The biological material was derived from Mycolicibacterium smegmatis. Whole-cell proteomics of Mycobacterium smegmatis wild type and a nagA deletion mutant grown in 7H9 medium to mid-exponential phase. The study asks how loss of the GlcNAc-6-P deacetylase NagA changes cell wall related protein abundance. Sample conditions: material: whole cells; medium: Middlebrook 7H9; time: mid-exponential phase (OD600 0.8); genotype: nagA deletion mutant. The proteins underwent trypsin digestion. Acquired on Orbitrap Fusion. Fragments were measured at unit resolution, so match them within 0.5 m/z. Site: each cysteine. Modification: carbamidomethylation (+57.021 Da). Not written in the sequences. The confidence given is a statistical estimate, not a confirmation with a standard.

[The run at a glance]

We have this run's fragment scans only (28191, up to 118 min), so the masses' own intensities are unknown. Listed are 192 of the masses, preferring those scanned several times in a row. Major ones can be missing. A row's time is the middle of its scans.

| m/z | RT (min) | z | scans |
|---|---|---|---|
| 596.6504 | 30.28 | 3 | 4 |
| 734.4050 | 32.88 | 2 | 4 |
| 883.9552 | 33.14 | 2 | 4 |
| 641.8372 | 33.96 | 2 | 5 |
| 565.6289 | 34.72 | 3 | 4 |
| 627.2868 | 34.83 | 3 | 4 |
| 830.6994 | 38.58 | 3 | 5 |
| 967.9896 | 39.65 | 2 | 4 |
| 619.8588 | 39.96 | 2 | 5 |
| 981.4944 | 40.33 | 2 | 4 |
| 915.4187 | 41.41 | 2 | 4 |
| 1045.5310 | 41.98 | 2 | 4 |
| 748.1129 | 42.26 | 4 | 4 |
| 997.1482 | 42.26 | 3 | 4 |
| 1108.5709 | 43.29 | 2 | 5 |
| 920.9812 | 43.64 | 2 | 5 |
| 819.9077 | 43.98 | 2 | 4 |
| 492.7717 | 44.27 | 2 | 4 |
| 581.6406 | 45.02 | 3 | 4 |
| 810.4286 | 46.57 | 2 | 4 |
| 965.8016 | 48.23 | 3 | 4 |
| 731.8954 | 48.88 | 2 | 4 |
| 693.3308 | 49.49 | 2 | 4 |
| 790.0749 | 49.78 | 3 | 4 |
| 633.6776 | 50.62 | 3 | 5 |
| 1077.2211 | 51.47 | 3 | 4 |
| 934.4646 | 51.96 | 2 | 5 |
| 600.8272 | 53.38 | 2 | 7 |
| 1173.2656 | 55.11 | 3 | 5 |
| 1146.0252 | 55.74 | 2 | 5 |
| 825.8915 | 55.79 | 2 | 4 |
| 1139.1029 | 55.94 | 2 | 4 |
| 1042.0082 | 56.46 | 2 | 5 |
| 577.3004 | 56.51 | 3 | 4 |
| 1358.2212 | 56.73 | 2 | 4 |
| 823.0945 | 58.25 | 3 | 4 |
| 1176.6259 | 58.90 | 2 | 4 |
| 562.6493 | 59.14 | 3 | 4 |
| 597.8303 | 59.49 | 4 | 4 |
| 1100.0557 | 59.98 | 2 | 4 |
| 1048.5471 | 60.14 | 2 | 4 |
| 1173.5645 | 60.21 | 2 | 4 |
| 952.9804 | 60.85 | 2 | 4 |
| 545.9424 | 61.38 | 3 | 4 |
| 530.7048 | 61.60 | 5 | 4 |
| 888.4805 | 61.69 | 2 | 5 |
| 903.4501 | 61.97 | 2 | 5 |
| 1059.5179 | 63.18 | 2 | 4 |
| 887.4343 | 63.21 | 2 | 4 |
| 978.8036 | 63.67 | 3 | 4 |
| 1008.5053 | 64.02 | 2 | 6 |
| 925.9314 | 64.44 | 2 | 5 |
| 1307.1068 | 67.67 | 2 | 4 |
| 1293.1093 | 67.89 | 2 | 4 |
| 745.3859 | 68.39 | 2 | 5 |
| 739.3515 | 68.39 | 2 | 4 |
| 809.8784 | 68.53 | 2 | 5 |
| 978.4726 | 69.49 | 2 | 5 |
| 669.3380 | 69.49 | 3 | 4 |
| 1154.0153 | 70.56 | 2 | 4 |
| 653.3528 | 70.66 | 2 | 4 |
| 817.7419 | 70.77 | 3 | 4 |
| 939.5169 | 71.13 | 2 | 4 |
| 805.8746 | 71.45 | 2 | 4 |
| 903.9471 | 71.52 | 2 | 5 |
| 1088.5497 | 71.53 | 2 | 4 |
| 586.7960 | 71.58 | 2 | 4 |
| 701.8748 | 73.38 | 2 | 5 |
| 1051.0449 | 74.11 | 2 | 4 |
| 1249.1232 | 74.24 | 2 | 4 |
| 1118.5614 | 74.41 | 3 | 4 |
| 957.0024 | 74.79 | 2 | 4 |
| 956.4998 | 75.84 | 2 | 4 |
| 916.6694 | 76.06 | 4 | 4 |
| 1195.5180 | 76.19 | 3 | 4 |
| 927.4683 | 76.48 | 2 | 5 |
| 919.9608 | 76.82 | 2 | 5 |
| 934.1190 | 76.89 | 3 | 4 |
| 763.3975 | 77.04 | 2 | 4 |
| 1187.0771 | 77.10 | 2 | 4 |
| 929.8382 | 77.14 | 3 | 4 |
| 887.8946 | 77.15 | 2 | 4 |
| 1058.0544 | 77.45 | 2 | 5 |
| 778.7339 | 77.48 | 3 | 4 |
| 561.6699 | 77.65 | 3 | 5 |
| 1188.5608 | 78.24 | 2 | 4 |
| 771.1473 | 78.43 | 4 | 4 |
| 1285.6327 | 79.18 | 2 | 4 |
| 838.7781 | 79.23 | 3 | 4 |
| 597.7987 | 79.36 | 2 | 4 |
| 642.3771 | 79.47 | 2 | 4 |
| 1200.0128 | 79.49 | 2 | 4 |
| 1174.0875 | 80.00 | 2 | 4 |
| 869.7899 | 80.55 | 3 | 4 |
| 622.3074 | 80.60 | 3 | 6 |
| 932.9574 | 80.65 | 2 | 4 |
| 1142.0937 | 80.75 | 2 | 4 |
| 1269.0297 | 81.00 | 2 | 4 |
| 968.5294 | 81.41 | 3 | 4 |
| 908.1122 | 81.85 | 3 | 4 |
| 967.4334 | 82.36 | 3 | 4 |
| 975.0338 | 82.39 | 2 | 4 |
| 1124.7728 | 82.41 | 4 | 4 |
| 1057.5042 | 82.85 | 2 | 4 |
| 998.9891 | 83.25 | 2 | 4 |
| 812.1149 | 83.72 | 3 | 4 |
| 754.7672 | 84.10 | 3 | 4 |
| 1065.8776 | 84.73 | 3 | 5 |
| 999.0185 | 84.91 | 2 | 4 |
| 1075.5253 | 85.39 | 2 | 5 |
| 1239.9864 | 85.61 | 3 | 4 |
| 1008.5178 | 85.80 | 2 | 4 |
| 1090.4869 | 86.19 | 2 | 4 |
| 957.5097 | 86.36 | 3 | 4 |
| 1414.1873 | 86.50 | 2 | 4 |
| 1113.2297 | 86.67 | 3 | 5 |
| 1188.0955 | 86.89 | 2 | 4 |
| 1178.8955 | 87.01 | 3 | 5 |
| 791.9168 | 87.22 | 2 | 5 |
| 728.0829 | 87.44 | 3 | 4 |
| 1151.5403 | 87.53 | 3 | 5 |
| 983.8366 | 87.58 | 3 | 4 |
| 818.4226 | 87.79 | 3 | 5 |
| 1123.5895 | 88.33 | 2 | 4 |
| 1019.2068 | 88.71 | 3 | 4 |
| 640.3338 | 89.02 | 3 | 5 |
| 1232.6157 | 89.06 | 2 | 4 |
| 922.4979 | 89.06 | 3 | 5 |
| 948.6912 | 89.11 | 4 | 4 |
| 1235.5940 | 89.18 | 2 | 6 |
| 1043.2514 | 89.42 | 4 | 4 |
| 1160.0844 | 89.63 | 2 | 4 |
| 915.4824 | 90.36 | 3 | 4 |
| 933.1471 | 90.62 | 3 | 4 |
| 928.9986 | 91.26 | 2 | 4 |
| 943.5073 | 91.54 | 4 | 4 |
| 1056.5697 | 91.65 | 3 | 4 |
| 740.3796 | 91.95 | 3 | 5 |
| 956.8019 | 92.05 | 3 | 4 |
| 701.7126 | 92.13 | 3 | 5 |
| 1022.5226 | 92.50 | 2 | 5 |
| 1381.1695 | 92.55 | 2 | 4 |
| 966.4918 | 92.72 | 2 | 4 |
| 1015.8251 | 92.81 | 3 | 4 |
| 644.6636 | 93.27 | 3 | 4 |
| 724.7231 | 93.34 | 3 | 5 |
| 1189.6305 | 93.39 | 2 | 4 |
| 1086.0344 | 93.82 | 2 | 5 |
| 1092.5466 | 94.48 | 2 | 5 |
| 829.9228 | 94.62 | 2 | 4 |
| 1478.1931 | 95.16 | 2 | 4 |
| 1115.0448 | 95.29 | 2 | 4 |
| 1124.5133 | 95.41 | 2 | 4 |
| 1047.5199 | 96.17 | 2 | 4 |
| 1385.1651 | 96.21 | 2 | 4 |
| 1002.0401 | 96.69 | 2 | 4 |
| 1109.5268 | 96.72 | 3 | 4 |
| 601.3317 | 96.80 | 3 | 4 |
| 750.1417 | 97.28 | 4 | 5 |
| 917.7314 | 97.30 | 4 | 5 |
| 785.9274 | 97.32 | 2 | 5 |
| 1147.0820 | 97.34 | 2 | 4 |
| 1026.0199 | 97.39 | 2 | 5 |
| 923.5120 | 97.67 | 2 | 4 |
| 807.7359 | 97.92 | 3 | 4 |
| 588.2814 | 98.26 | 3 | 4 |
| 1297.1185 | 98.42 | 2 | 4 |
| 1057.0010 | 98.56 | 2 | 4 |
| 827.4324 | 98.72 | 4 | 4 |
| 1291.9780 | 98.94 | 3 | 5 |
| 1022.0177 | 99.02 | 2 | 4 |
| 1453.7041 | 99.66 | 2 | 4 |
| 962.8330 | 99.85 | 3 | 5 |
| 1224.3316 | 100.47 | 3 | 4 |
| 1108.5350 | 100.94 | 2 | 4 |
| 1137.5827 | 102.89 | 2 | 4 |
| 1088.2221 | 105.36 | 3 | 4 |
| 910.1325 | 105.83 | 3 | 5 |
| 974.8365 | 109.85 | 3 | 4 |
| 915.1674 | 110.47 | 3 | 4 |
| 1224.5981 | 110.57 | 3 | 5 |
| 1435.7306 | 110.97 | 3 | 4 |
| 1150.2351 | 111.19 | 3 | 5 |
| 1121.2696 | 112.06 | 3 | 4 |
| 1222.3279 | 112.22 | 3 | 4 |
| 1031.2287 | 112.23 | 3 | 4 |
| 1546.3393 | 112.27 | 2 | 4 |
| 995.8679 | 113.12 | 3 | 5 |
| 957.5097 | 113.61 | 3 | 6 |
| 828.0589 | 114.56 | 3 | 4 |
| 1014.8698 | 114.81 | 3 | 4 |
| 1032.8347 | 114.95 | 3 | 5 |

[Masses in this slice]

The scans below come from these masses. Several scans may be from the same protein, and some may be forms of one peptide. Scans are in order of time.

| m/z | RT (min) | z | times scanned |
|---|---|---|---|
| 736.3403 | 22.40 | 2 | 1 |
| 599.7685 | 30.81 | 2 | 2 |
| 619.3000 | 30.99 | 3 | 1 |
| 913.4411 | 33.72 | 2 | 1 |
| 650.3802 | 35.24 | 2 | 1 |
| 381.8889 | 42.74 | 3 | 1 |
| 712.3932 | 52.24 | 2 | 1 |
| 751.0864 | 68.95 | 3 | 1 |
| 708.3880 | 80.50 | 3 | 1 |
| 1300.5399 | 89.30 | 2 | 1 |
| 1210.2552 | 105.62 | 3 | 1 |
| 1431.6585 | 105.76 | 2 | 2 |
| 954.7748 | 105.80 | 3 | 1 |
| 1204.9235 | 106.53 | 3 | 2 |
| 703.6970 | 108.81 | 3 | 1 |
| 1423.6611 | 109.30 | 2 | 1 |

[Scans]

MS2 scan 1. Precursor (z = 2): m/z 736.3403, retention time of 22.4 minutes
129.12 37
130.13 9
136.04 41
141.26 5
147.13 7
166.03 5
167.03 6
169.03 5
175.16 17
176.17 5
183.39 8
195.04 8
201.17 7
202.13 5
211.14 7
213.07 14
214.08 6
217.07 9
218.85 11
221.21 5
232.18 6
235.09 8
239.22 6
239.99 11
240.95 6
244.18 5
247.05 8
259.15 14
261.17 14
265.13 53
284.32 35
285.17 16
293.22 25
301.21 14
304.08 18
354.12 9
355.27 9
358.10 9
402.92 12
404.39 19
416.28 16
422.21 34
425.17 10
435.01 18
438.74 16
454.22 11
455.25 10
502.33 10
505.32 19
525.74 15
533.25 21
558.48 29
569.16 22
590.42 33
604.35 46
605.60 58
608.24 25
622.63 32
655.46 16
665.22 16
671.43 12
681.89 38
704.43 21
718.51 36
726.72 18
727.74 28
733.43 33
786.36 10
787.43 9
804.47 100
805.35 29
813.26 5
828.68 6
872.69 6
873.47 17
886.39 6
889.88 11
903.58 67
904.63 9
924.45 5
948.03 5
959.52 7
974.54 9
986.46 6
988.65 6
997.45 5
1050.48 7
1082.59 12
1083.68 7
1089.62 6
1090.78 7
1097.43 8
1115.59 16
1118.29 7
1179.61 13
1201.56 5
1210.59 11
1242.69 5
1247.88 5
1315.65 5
Candidate: YEEM[+15.9949]VAEAEKTR 0.99
Source protein: Energy-dependent translational throttle protein EttA (ettA, I7FI28)
Explained peaks: 175.16 y1; 259.15 y2-NH3; 265.13 a2; 293.22 b2; 402.92 y7++; 404.39 y3; 422.21 b3; 525.74 y9++; 533.25 y4; 569.16 b4; 590.42 y10++; 604.35 y5; 733.43 y6; 804.47 y7; 805.35 y7 isotope; 903.58 y8; 904.63 y8 isotope; 1179.61 y10

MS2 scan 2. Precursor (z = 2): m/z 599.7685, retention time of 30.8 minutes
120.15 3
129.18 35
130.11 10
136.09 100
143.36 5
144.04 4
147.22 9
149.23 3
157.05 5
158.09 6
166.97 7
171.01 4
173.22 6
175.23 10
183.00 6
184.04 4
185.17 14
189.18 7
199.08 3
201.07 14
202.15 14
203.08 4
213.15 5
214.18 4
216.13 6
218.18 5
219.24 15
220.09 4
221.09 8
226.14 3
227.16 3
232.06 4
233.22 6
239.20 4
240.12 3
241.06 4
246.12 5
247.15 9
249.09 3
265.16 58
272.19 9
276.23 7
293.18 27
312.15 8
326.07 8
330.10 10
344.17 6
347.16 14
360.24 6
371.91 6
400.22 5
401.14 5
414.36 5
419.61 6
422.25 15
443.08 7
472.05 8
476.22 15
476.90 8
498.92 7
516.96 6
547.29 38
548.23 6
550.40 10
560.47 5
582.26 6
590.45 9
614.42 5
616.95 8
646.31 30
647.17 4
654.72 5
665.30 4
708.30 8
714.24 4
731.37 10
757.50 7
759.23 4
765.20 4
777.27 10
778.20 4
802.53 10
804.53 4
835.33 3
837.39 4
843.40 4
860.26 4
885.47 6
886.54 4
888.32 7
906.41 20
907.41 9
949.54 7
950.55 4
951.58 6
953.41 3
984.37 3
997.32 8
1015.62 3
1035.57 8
Compared with scan 1, this peptide measures about 273.14 Da lighter. Recurring here: scan 1's b2 and b3. Shifted by that mass: scan 1's y10 to 906.41 (y8 here).
Candidate: YEEMVAEAEK 0.99
Source protein: Energy-dependent translational throttle protein EttA (ettA, I7FI28)
Explained peaks: 129.18 y1-H2O; 147.22 y1; 265.16 a2; 276.23 y2; 293.18 b2; 330.10 y3-NH3; 347.16 y3; 422.25 b3; 476.22 y4; 547.29 y5; 548.23 y5 isotope; 646.31 y6; 647.17 y6 isotope; 777.27 y7; 778.20 y7 isotope; 906.41 y8; 907.41 y8 isotope

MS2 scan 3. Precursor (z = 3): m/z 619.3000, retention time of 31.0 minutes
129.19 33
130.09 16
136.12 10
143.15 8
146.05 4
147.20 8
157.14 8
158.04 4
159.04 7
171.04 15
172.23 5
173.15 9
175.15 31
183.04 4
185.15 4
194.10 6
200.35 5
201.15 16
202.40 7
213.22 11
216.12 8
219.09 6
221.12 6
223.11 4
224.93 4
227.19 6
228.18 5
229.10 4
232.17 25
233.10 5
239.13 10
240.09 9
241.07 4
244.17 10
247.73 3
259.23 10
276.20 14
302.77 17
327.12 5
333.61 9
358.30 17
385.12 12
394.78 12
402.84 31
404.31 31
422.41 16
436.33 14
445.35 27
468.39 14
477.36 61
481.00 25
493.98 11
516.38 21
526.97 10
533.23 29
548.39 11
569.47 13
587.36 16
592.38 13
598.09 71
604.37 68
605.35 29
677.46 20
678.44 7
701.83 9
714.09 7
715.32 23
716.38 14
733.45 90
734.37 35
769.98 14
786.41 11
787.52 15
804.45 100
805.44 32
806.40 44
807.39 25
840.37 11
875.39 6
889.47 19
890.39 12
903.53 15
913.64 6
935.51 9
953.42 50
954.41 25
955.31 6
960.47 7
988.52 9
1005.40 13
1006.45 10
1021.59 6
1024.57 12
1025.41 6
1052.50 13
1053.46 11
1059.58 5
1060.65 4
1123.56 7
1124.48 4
Relative to scan 1, this peptide measures about 384.21 Da heavier. Recurring here: that scan's y1, y3, y4, y5, y6, y7, y7++ and y8. Shifted by that mass: scan 1's b2 to 677.46 (b5 here), b3 to 806.40 (b6 here), b4 to 953.42 (b7 here).
Candidate: LDRYEEM[+15.9949]VAEAEKTR 0.99
Source protein: Energy-dependent translational throttle protein EttA (ettA, I7FI28)
Explained peaks: 136.12 imm. Y; 157.14 y1-H2O; 175.15 y1; 201.15 a2; 276.20 y2; 302.77 y5++; 402.84 y7++; 404.31 y3; 468.39 b7-H2O++; 477.36 b7++; 526.97 b8++; 533.23 y4; 548.39 b4; 587.36 y5-NH3; 604.37 y5; 605.35 y5 isotope; 677.46 b5; 678.44 b5 isotope; 733.45 y6; 734.37 y6 isotope; 804.45 y7; 805.44 y7 isotope; 806.40 b6; 807.39 b6 isotope; 903.53 y8; 953.42 b7; 954.41 b7 isotope; 1052.50 b8; 1053.46 b8 isotope; 1123.56 b9; 1124.48 b9 isotope

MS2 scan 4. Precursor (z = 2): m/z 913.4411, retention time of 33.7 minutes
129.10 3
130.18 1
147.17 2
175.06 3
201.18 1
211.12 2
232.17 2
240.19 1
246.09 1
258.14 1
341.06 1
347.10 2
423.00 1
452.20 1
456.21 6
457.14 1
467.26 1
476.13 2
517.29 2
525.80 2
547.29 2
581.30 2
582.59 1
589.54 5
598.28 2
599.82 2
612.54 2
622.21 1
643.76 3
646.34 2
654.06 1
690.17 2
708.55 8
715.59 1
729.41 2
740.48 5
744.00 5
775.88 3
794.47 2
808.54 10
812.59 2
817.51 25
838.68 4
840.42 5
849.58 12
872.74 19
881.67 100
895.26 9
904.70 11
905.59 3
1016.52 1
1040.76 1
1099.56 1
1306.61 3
Candidate: ARLDRYEEM[+15.9949]VAEAEK 0.99
Source protein: Energy-dependent translational throttle protein EttA (ettA, I7FI28)
Explained peaks: 129.10 y1-H2O; 211.12 b2-NH3; 347.10 y3; 456.21 b4; 457.14 b4 isotope; 612.54 b5; 740.48 b12++

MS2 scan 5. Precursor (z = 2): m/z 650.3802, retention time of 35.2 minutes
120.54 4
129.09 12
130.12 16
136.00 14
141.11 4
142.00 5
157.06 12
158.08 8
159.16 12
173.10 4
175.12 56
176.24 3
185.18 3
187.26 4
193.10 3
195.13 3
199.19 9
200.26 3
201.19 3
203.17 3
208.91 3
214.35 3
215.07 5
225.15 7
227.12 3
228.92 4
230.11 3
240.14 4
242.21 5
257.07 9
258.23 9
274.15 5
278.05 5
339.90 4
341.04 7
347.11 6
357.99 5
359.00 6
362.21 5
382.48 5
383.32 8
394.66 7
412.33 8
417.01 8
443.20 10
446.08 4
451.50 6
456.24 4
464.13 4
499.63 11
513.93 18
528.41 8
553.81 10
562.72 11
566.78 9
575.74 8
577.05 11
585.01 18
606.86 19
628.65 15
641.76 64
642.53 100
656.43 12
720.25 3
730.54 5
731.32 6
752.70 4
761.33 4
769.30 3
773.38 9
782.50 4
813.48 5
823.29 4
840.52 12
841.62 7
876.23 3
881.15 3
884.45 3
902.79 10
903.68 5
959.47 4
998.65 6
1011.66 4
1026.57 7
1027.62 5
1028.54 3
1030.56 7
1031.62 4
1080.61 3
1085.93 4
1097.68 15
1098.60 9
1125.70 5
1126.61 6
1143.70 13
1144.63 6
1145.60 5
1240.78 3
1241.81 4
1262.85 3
Candidate: RLKEELAWVR 0.99
Source protein: Energy-dependent translational throttle protein EttA (ettA, I7FI28)
Explained peaks: 129.09 a1; 157.06 y1-H2O; 159.16 imm. W; 175.12 y1; 242.21 a2; 274.15 y2; 513.93 b8++; 641.76 p-H2O++; 656.43 b5; 773.38 y6; 840.52 b7; 841.62 b7 isotope; 884.45 y7-H2O; 998.65 a8; 1026.57 b8; 1027.62 b8 isotope; 1030.56 y8; 1031.62 y8 isotope; 1097.68 a9; 1126.61 y9-NH3; 1143.70 y9; 1144.63 y9 isotope

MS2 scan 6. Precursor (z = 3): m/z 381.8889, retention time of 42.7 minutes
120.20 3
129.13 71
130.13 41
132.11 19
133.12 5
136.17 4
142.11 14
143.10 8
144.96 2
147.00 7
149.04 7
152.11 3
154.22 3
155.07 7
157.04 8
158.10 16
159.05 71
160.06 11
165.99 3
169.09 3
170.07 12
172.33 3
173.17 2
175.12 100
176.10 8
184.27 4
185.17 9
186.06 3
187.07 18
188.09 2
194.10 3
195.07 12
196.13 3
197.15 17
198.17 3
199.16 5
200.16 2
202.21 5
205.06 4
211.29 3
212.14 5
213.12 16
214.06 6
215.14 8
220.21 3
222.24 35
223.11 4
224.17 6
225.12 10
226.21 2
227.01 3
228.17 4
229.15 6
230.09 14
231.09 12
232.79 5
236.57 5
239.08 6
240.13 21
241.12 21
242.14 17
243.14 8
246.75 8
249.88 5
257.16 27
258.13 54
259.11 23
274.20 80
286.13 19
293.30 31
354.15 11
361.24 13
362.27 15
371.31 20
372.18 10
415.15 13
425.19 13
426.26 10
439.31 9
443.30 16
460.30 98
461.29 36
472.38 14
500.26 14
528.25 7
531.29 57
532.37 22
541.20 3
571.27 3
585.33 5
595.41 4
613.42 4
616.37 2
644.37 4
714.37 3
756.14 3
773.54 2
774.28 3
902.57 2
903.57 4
Relative to scan 5, the neutral mass is about 156.10 Da lighter. The peaks in common include scan 5's y1 and y2. Moved by the same mass: scan 5's b5 to 500.26 (b4 here).
Candidate: LKEELAWVR 0.99
Source protein: Energy-dependent translational throttle protein EttA (ettA, I7FI28)
Explained peaks: 158.10 y1-NH3; 159.05 imm. W; 175.12 y1; 224.17 b2-H2O; 225.12 b2-NH3; 257.16 y2-NH3; 274.20 y2; 371.31 b3; 460.30 y3; 461.29 y3 isotope; 500.26 b4; 531.29 y4; 532.37 y4 isotope; 613.42 b5; 644.37 y5; 902.57 y7

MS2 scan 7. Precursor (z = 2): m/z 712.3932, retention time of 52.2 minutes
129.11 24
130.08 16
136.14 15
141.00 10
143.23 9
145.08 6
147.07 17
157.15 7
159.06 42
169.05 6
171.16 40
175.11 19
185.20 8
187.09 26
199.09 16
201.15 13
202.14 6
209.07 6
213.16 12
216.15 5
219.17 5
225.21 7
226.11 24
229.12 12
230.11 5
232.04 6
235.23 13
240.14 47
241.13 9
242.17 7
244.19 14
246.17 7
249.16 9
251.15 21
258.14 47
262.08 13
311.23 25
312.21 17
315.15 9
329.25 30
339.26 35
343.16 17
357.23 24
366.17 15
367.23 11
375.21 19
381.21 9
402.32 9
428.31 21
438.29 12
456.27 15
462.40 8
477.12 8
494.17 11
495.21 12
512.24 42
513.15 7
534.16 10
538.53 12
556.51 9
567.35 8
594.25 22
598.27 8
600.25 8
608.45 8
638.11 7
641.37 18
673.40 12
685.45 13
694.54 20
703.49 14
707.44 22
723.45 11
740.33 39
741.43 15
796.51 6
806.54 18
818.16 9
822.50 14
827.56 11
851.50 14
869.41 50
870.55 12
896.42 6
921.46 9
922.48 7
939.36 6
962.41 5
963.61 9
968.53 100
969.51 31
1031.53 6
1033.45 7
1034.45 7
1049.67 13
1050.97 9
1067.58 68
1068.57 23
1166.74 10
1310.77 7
Candidate: LGSVVVEVEHLDK 0.99
Source protein: Energy-dependent translational throttle protein EttA (ettA, I7FI28)
Explained peaks: 129.11 y1-H2O; 147.07 y1; 171.16 b2; 240.14 b3-H2O; 258.14 b3; 262.08 y2; 329.25 a4; 339.26 b4-H2O; 357.23 b4; 375.21 y3; 428.31 a5; 438.29 b5-H2O; 456.27 b5; 495.21 y4-NH3; 512.24 y4; 513.15 y4 isotope; 641.37 y5; 703.49 p-H2O++; 740.33 y6; 741.43 y6 isotope; 869.41 y7; 870.55 y7 isotope; 968.53 y8; 969.51 y8 isotope; 1031.53 b10-H2O; 1067.58 y9; 1068.57 y9 isotope; 1166.74 y10; 1310.77 y12

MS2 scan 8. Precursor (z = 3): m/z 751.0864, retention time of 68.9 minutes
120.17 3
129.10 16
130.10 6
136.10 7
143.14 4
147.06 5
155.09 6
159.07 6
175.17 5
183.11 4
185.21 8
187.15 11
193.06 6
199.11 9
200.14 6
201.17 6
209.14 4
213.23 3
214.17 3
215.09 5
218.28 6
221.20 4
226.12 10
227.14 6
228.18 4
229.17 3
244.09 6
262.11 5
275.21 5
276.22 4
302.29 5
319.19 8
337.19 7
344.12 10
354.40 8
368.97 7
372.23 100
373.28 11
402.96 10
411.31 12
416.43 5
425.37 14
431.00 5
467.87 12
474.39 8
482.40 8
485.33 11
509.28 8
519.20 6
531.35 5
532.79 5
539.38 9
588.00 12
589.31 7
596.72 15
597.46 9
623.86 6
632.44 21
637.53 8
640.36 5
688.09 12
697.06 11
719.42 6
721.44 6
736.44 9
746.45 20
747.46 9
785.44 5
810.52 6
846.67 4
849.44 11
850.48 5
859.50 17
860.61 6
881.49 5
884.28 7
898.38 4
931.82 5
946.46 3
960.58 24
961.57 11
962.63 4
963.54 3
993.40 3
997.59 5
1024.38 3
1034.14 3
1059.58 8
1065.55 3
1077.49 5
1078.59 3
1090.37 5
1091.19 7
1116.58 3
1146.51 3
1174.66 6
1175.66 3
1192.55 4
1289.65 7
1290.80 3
Candidate: KAHGDKVILDDVTLNFLPGAK 0.99
Source protein: Energy-dependent translational throttle protein EttA (ettA, I7FI28)
Explained peaks: 120.17 imm. F; 129.10 y1-H2O; 147.06 y1; 183.11 b2-NH3; 218.28 y2; 275.21 y3; 319.19 b3-H2O or b6++; 337.19 b3; 372.23 y4; 373.28 y4 isotope; 425.37 b8++; 485.33 y5; 509.28 b5; 539.38 b10++; 588.00 y11++ or b11-H2O++; 596.72 b11++; 632.44 y6; 637.53 b12-H2O++ or b6; 688.09 b13-H2O++; 697.06 b13++; 719.42 b7-NH3; 736.44 b7; 746.45 y7; 747.46 y7 isotope; 810.52 b15++; 849.44 b8; 850.48 b8 isotope; 859.50 y8; 860.61 y8 isotope; 960.58 y9; 961.57 y9 isotope; 1289.65 y12; 1290.80 y12 isotope

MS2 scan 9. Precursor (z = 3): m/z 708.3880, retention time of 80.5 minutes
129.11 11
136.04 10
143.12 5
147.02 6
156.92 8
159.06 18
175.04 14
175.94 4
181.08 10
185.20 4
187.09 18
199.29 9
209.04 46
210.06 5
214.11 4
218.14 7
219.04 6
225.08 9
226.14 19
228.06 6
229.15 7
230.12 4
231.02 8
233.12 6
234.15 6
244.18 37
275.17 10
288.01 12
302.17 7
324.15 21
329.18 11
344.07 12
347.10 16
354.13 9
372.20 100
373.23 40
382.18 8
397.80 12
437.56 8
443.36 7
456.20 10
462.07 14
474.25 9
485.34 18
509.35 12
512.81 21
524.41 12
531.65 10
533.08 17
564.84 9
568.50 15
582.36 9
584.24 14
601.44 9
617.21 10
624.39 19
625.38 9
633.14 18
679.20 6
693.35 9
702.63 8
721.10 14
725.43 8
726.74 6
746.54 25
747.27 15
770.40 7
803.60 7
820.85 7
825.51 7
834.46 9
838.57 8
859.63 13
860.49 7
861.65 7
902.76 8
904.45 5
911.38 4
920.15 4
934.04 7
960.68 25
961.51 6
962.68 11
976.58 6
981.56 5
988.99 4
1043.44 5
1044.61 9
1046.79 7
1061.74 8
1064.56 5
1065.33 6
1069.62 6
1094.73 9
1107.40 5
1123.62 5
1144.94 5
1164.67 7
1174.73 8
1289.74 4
Relative to scan 8, the neutral mass is about 128.10 Da lighter. Shared peaks include scan 8's y2, y3, y4, y5, y8, y9 and y12. Moved by the same mass, divided by the ion's charge: that scan's b3 to 209.04 (b2 here), b11++ to 533.08 (b10++ here), b13++ to 633.14 (b12++ here).
Candidate: AHGDKVILDDVTLNFLPGAK 0.99
Source protein: Energy-dependent translational throttle protein EttA (ettA, I7FI28)
Explained peaks: 181.08 a2; 209.04 b2; 218.14 y2; 275.17 y3; 372.20 y4; 485.34 y5; 509.35 b5; 533.08 b10++; 582.36 b11++; 617.21 b17+++; 633.14 b12++; 746.54 y7 or b14++; 834.46 b8; 859.63 y8; 860.49 y8 isotope; 960.68 y9; 961.51 y9 isotope; 1064.56 b10; 1174.73 y11; 1289.74 y12

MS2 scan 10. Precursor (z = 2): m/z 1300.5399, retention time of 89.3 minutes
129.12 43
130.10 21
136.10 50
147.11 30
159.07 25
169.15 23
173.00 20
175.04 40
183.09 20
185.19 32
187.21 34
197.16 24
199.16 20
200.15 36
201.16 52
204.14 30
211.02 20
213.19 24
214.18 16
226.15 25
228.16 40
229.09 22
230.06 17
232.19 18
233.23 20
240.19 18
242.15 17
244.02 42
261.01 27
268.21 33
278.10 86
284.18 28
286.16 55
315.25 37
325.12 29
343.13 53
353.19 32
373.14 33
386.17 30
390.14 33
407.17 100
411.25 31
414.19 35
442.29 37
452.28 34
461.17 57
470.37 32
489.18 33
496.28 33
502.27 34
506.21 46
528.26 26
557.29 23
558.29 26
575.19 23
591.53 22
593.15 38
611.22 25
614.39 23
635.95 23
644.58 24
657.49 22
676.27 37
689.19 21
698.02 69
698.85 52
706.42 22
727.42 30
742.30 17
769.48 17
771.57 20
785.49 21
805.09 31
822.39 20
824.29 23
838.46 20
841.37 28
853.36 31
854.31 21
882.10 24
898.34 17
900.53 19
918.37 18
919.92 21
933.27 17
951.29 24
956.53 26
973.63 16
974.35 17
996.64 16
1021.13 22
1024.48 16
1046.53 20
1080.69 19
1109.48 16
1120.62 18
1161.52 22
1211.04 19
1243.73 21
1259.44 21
Candidate: YNEVAELM[+15.9949]ATDYSDELM[+15.9949]EEMGK 0.90
Source protein: Energy-dependent translational throttle protein EttA (ettA, I7FI28)
Explained peaks: 129.12 y1-H2O; 147.11 y1; 204.14 y2; 261.01 b2-NH3; 278.10 b2; 390.14 b3-NH3; 407.17 b3; 489.18 b4-NH3; 506.21 b4; 575.19 y5-H2O; 593.15 y5; 689.19 b6-NH3; 706.42 b6; 853.36 y7; 854.31 y7 isotope; 1120.62 b10-H2O

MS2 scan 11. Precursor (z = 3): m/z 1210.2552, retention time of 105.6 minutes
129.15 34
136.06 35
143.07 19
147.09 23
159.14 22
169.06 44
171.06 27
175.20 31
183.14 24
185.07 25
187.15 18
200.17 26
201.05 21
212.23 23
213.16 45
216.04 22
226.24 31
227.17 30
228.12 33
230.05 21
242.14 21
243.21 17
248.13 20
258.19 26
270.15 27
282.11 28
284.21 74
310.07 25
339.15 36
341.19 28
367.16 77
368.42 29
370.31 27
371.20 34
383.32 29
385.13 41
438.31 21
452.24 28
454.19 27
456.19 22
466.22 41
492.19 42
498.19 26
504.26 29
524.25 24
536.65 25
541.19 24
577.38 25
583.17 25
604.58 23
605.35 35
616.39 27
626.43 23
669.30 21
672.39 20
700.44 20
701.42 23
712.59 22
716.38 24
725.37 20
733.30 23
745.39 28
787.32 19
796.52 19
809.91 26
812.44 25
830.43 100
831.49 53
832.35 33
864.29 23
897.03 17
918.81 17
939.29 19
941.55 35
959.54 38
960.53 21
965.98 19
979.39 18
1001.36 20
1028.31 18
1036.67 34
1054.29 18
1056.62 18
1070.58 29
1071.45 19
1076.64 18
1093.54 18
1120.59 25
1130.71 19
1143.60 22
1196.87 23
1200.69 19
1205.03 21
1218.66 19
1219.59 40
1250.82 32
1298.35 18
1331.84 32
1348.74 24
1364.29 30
Candidate: IM[+15.9949]AGLDQPNNGDAFLAPDATVGILMQEPQLDETK 0.85
Source protein: Energy-dependent translational throttle protein EttA (ettA, I7FI28)
Explained peaks: 129.15 y1-H2O; 147.09 y1; 248.13 y2; 367.16 y6++; 371.20 b4-H2O; 492.19 y4; 605.35 y5; 716.38 y6-NH3; 733.30 y6; 745.39 b7; 812.44 y7-H2O; 830.43 y7; 831.49 y7 isotope; 959.54 y8; 960.53 y8 isotope; 1070.58 b10 or y9-NH3; 1218.66 y10; 1331.84 y11

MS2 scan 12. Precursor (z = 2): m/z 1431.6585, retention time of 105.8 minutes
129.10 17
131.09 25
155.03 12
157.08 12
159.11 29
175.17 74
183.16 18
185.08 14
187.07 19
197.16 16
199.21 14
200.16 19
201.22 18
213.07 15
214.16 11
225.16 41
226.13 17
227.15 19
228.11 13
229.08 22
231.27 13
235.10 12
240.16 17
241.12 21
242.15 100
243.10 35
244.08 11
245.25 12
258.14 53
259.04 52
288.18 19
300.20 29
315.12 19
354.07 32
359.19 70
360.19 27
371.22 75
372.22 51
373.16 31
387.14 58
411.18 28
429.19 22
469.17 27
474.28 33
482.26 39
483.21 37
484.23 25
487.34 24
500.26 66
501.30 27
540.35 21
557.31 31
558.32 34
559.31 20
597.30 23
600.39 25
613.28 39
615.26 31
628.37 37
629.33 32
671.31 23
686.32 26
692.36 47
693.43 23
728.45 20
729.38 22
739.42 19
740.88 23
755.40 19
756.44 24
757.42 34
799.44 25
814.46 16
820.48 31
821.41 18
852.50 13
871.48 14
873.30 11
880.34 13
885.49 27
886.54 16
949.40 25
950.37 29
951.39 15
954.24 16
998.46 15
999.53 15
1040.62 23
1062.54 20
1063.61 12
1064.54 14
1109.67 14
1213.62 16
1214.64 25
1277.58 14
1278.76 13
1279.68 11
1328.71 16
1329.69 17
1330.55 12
Candidate: LQEELDAADAWDIDSQLEQAM[+15.9949]DALR 0.99
Source protein: Energy-dependent translational throttle protein EttA (ettA, I7FI28)
Explained peaks: 157.08 y1-H2O; 159.11 imm. W; 175.17 y1; 225.16 b2-NH3; 242.15 b2; 288.18 y2; 359.19 y3; 371.22 b3; 474.28 y4; 482.26 b4-H2O; 500.26 b4; 501.30 b4 isotope; 613.28 b5; 692.36 y6; 693.43 y6 isotope; 728.45 b6; 799.44 b7; 820.48 y7; 821.41 y7 isotope; 852.50 b8-H2O; 949.40 y8; 1062.54 y9; 1063.61 y9 isotope; 1214.64 a11; 1277.58 y11; 1278.76 y11 isotope

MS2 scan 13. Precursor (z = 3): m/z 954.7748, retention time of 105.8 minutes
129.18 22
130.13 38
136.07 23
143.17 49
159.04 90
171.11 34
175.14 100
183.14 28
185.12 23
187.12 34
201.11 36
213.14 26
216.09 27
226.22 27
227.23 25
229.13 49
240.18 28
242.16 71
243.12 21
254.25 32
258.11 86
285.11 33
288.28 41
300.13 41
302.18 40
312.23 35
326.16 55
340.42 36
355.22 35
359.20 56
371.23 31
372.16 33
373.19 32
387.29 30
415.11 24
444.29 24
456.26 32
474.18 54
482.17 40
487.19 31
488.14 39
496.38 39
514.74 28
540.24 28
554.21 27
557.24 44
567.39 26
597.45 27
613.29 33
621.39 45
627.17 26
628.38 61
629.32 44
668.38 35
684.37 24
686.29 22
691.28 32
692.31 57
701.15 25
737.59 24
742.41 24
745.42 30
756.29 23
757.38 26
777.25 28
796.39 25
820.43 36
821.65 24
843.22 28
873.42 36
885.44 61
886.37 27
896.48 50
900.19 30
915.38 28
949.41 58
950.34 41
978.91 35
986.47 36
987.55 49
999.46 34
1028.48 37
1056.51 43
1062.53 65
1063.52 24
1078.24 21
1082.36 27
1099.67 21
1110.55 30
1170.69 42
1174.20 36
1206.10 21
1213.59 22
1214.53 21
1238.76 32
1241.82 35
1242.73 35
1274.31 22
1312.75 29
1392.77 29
The same neutral mass as scan 12, at another charge and at about the same time. The peaks in common include that scan's y1, y2, y3, y4, y6, y7, y8 and y9.
Candidate: LQEELDAADAWDIDSQLEQAM[+15.9949]DALR 0.99
Source protein: Energy-dependent translational throttle protein EttA (ettA, I7FI28)
Explained peaks: 159.04 imm. W; 175.14 y1; 242.16 b2; 288.28 y2; 359.20 y3; 371.23 b3; 474.18 y4; 613.29 b5; 621.39 y5; 692.31 y6; 820.43 y7; 949.41 y8; 950.34 y8 isotope; 1056.51 b10; 1062.53 y9; 1063.52 y9 isotope; 1392.77 y12

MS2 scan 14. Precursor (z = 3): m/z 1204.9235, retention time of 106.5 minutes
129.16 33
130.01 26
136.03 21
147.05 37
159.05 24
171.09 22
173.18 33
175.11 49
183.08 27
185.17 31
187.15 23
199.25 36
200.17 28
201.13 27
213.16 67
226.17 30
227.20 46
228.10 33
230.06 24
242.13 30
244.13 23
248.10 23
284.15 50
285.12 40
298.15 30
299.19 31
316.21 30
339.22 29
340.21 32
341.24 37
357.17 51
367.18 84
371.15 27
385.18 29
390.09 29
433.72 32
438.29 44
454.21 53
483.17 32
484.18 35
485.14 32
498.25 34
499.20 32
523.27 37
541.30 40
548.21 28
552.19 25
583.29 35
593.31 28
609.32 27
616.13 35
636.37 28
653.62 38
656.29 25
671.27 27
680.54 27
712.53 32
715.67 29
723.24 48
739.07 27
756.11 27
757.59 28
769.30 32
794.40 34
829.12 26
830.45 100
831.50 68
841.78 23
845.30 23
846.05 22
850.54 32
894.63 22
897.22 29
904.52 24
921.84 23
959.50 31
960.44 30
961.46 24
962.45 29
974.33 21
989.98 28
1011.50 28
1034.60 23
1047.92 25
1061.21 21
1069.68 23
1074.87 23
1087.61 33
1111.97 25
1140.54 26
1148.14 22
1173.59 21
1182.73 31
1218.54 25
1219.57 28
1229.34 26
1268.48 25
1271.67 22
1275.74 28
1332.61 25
Relative to scan 11, the neutral mass is about 16.00 Da lighter. The peaks in common include that scan's y1, y2, y7, y8 and y10.
Candidate: IMAGLDQPNNGDAFLAPDATVGILMQEPQLDETK 0.90
Source protein: Energy-dependent translational throttle protein EttA (ettA, I7FI28)
Explained peaks: 129.16 y1-H2O; 147.05 y1; 248.10 y2; 316.21 b3; 830.45 y7; 831.50 y7 isotope; 959.50 y8; 1087.61 y9; 1218.54 y10

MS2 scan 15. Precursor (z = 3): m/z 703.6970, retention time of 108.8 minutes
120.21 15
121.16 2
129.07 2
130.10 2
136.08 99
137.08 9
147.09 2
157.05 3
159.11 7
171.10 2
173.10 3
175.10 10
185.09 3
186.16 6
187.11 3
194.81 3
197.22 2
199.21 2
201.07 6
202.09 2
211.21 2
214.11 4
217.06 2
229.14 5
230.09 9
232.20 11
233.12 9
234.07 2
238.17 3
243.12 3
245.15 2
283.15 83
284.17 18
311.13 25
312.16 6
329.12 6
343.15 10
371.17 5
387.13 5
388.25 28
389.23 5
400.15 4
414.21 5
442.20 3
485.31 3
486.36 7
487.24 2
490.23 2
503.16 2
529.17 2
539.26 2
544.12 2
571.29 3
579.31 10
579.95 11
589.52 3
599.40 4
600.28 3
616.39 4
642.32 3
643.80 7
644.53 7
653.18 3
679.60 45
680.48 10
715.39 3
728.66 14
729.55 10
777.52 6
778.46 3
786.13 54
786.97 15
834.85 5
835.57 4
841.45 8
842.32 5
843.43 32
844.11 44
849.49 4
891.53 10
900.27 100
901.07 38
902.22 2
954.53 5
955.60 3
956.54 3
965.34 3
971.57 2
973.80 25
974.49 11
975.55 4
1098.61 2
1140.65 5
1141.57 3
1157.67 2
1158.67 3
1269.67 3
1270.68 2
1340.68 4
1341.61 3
Candidate: YFLDNVAEWILELDRGR 0.99
Source protein: Energy-dependent translational throttle protein EttA (ettA, I7FI28)
Explained peaks: 120.21 imm. F; 136.08 imm. Y; 159.11 imm. W; 175.10 y1; 214.11 y2-H2O; 232.20 y2; 283.15 a2; 311.13 b2; 388.25 y3; 389.23 y3 isotope; 485.31 y4-H2O; 503.16 y4; 539.26 b4; 579.31 y9++; 616.39 y5; 653.18 b5; 679.60 y11++; 728.66 y12++; 786.13 y13++; 841.45 y7-NH3; 842.32 y7-NH3 isotope; 843.43 y14++; 900.27 y15++; 971.57 y8; 973.80 y16++; 1157.67 y9

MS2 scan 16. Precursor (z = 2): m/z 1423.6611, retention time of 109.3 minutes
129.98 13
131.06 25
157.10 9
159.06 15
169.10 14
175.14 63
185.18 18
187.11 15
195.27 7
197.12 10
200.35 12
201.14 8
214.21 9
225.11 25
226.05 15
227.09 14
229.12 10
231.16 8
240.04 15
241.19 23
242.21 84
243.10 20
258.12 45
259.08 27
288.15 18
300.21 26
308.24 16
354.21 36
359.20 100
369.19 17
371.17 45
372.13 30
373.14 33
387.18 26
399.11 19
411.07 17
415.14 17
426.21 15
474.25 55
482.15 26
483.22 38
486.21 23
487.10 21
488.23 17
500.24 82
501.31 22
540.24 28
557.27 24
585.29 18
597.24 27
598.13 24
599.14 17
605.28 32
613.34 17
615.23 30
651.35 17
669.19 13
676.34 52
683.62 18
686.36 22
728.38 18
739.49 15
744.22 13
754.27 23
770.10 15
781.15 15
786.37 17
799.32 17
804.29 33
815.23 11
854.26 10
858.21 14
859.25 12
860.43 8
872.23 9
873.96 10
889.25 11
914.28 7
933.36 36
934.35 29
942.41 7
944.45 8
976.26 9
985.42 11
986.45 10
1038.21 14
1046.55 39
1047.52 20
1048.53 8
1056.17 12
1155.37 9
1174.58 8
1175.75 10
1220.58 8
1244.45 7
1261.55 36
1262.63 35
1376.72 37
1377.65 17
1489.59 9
Against scan 12, the neutral mass is about 15.99 Da lighter. Shared peaks include that scan's b4, b5, b6, b7, y1, y2, y3 and y4. Moved by the same mass: scan 12's y6 to 676.34, y7 to 804.29, y8 to 933.36, y9 to 1046.55, y11 to 1261.55.
Candidate: LQEELDAADAWDIDSQLEQAMDALR 0.99
Source protein: Energy-dependent translational throttle protein EttA (ettA, I7FI28)
Explained peaks: 157.10 y1-H2O; 159.06 imm. W; 175.14 y1; 214.21 a2; 225.11 b2-NH3; 242.21 b2; 288.15 y2; 354.21 b3-NH3; 359.20 y3; 371.17 b3; 474.25 y4; 482.15 b4-H2O; 483.22 b4-NH3; 500.24 b4; 501.31 b4 isotope; 585.29 a5; 605.28 y5; 613.34 b5; 676.34 y6; 728.38 b6; 786.37 y7-H2O; 799.32 b7; 804.29 y7; 933.36 y8; 985.42 b9; 1046.55 y9; 1047.52 y9 isotope; 1174.58 y10; 1261.55 y11; 1262.63 y11 isotope; 1376.72 y12; 1377.65 y12 isotope; 1489.59 y13

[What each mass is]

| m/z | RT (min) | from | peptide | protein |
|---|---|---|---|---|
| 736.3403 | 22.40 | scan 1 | YEEM[+15.9949]VAEAEKTR | ettA |
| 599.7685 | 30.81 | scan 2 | YEEMVAEAEK | ettA |
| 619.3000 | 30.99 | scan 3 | LDRYEEM[+15.9949]VAEAEKTR | ettA |
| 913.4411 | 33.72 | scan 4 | ARLDRYEEM[+15.9949]VAEAEK | ettA |
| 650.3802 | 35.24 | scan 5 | RLKEELAWVR | ettA |
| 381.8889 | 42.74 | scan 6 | LKEELAWVR | ettA |
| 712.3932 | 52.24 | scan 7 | LGSVVVEVEHLDK | ettA |
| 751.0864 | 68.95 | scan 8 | KAHGDKVILDDVTLNFLPGAK | ettA |
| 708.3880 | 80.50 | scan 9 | AHGDKVILDDVTLNFLPGAK | ettA |
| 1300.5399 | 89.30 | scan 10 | YNEVAELM[+15.9949]ATDYSDELM[+15.9949]EEMGK | ettA |
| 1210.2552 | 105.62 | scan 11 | IM[+15.9949]AGLDQPNNGDAFLAPDATVGILMQEPQLDETK | ettA |
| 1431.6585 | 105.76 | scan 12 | LQEELDAADAWDIDSQLEQAM[+15.9949]DALR | ettA |
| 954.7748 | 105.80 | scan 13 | LQEELDAADAWDIDSQLEQAM[+15.9949]DALR | ettA |
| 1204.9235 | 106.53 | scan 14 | IMAGLDQPNNGDAFLAPDATVGILMQEPQLDETK | ettA |
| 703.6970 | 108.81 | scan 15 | YFLDNVAEWILELDRGR | ettA |
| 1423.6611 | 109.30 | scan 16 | LQEELDAADAWDIDSQLEQAMDALR | ettA |

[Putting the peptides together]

- Scans 1, 2, 3, 4, 5, 6, 7, 8, 9, 10, 11, 12, 13, 14, 15 and 16: 13 peptides of Energy-dependent translational throttle protein EttA (ettA, I7FI28). These scans cover residues 13-33, 50-83, 102-148, 216-232, 264-273, 285-301 and 316-328 of its 557 residues.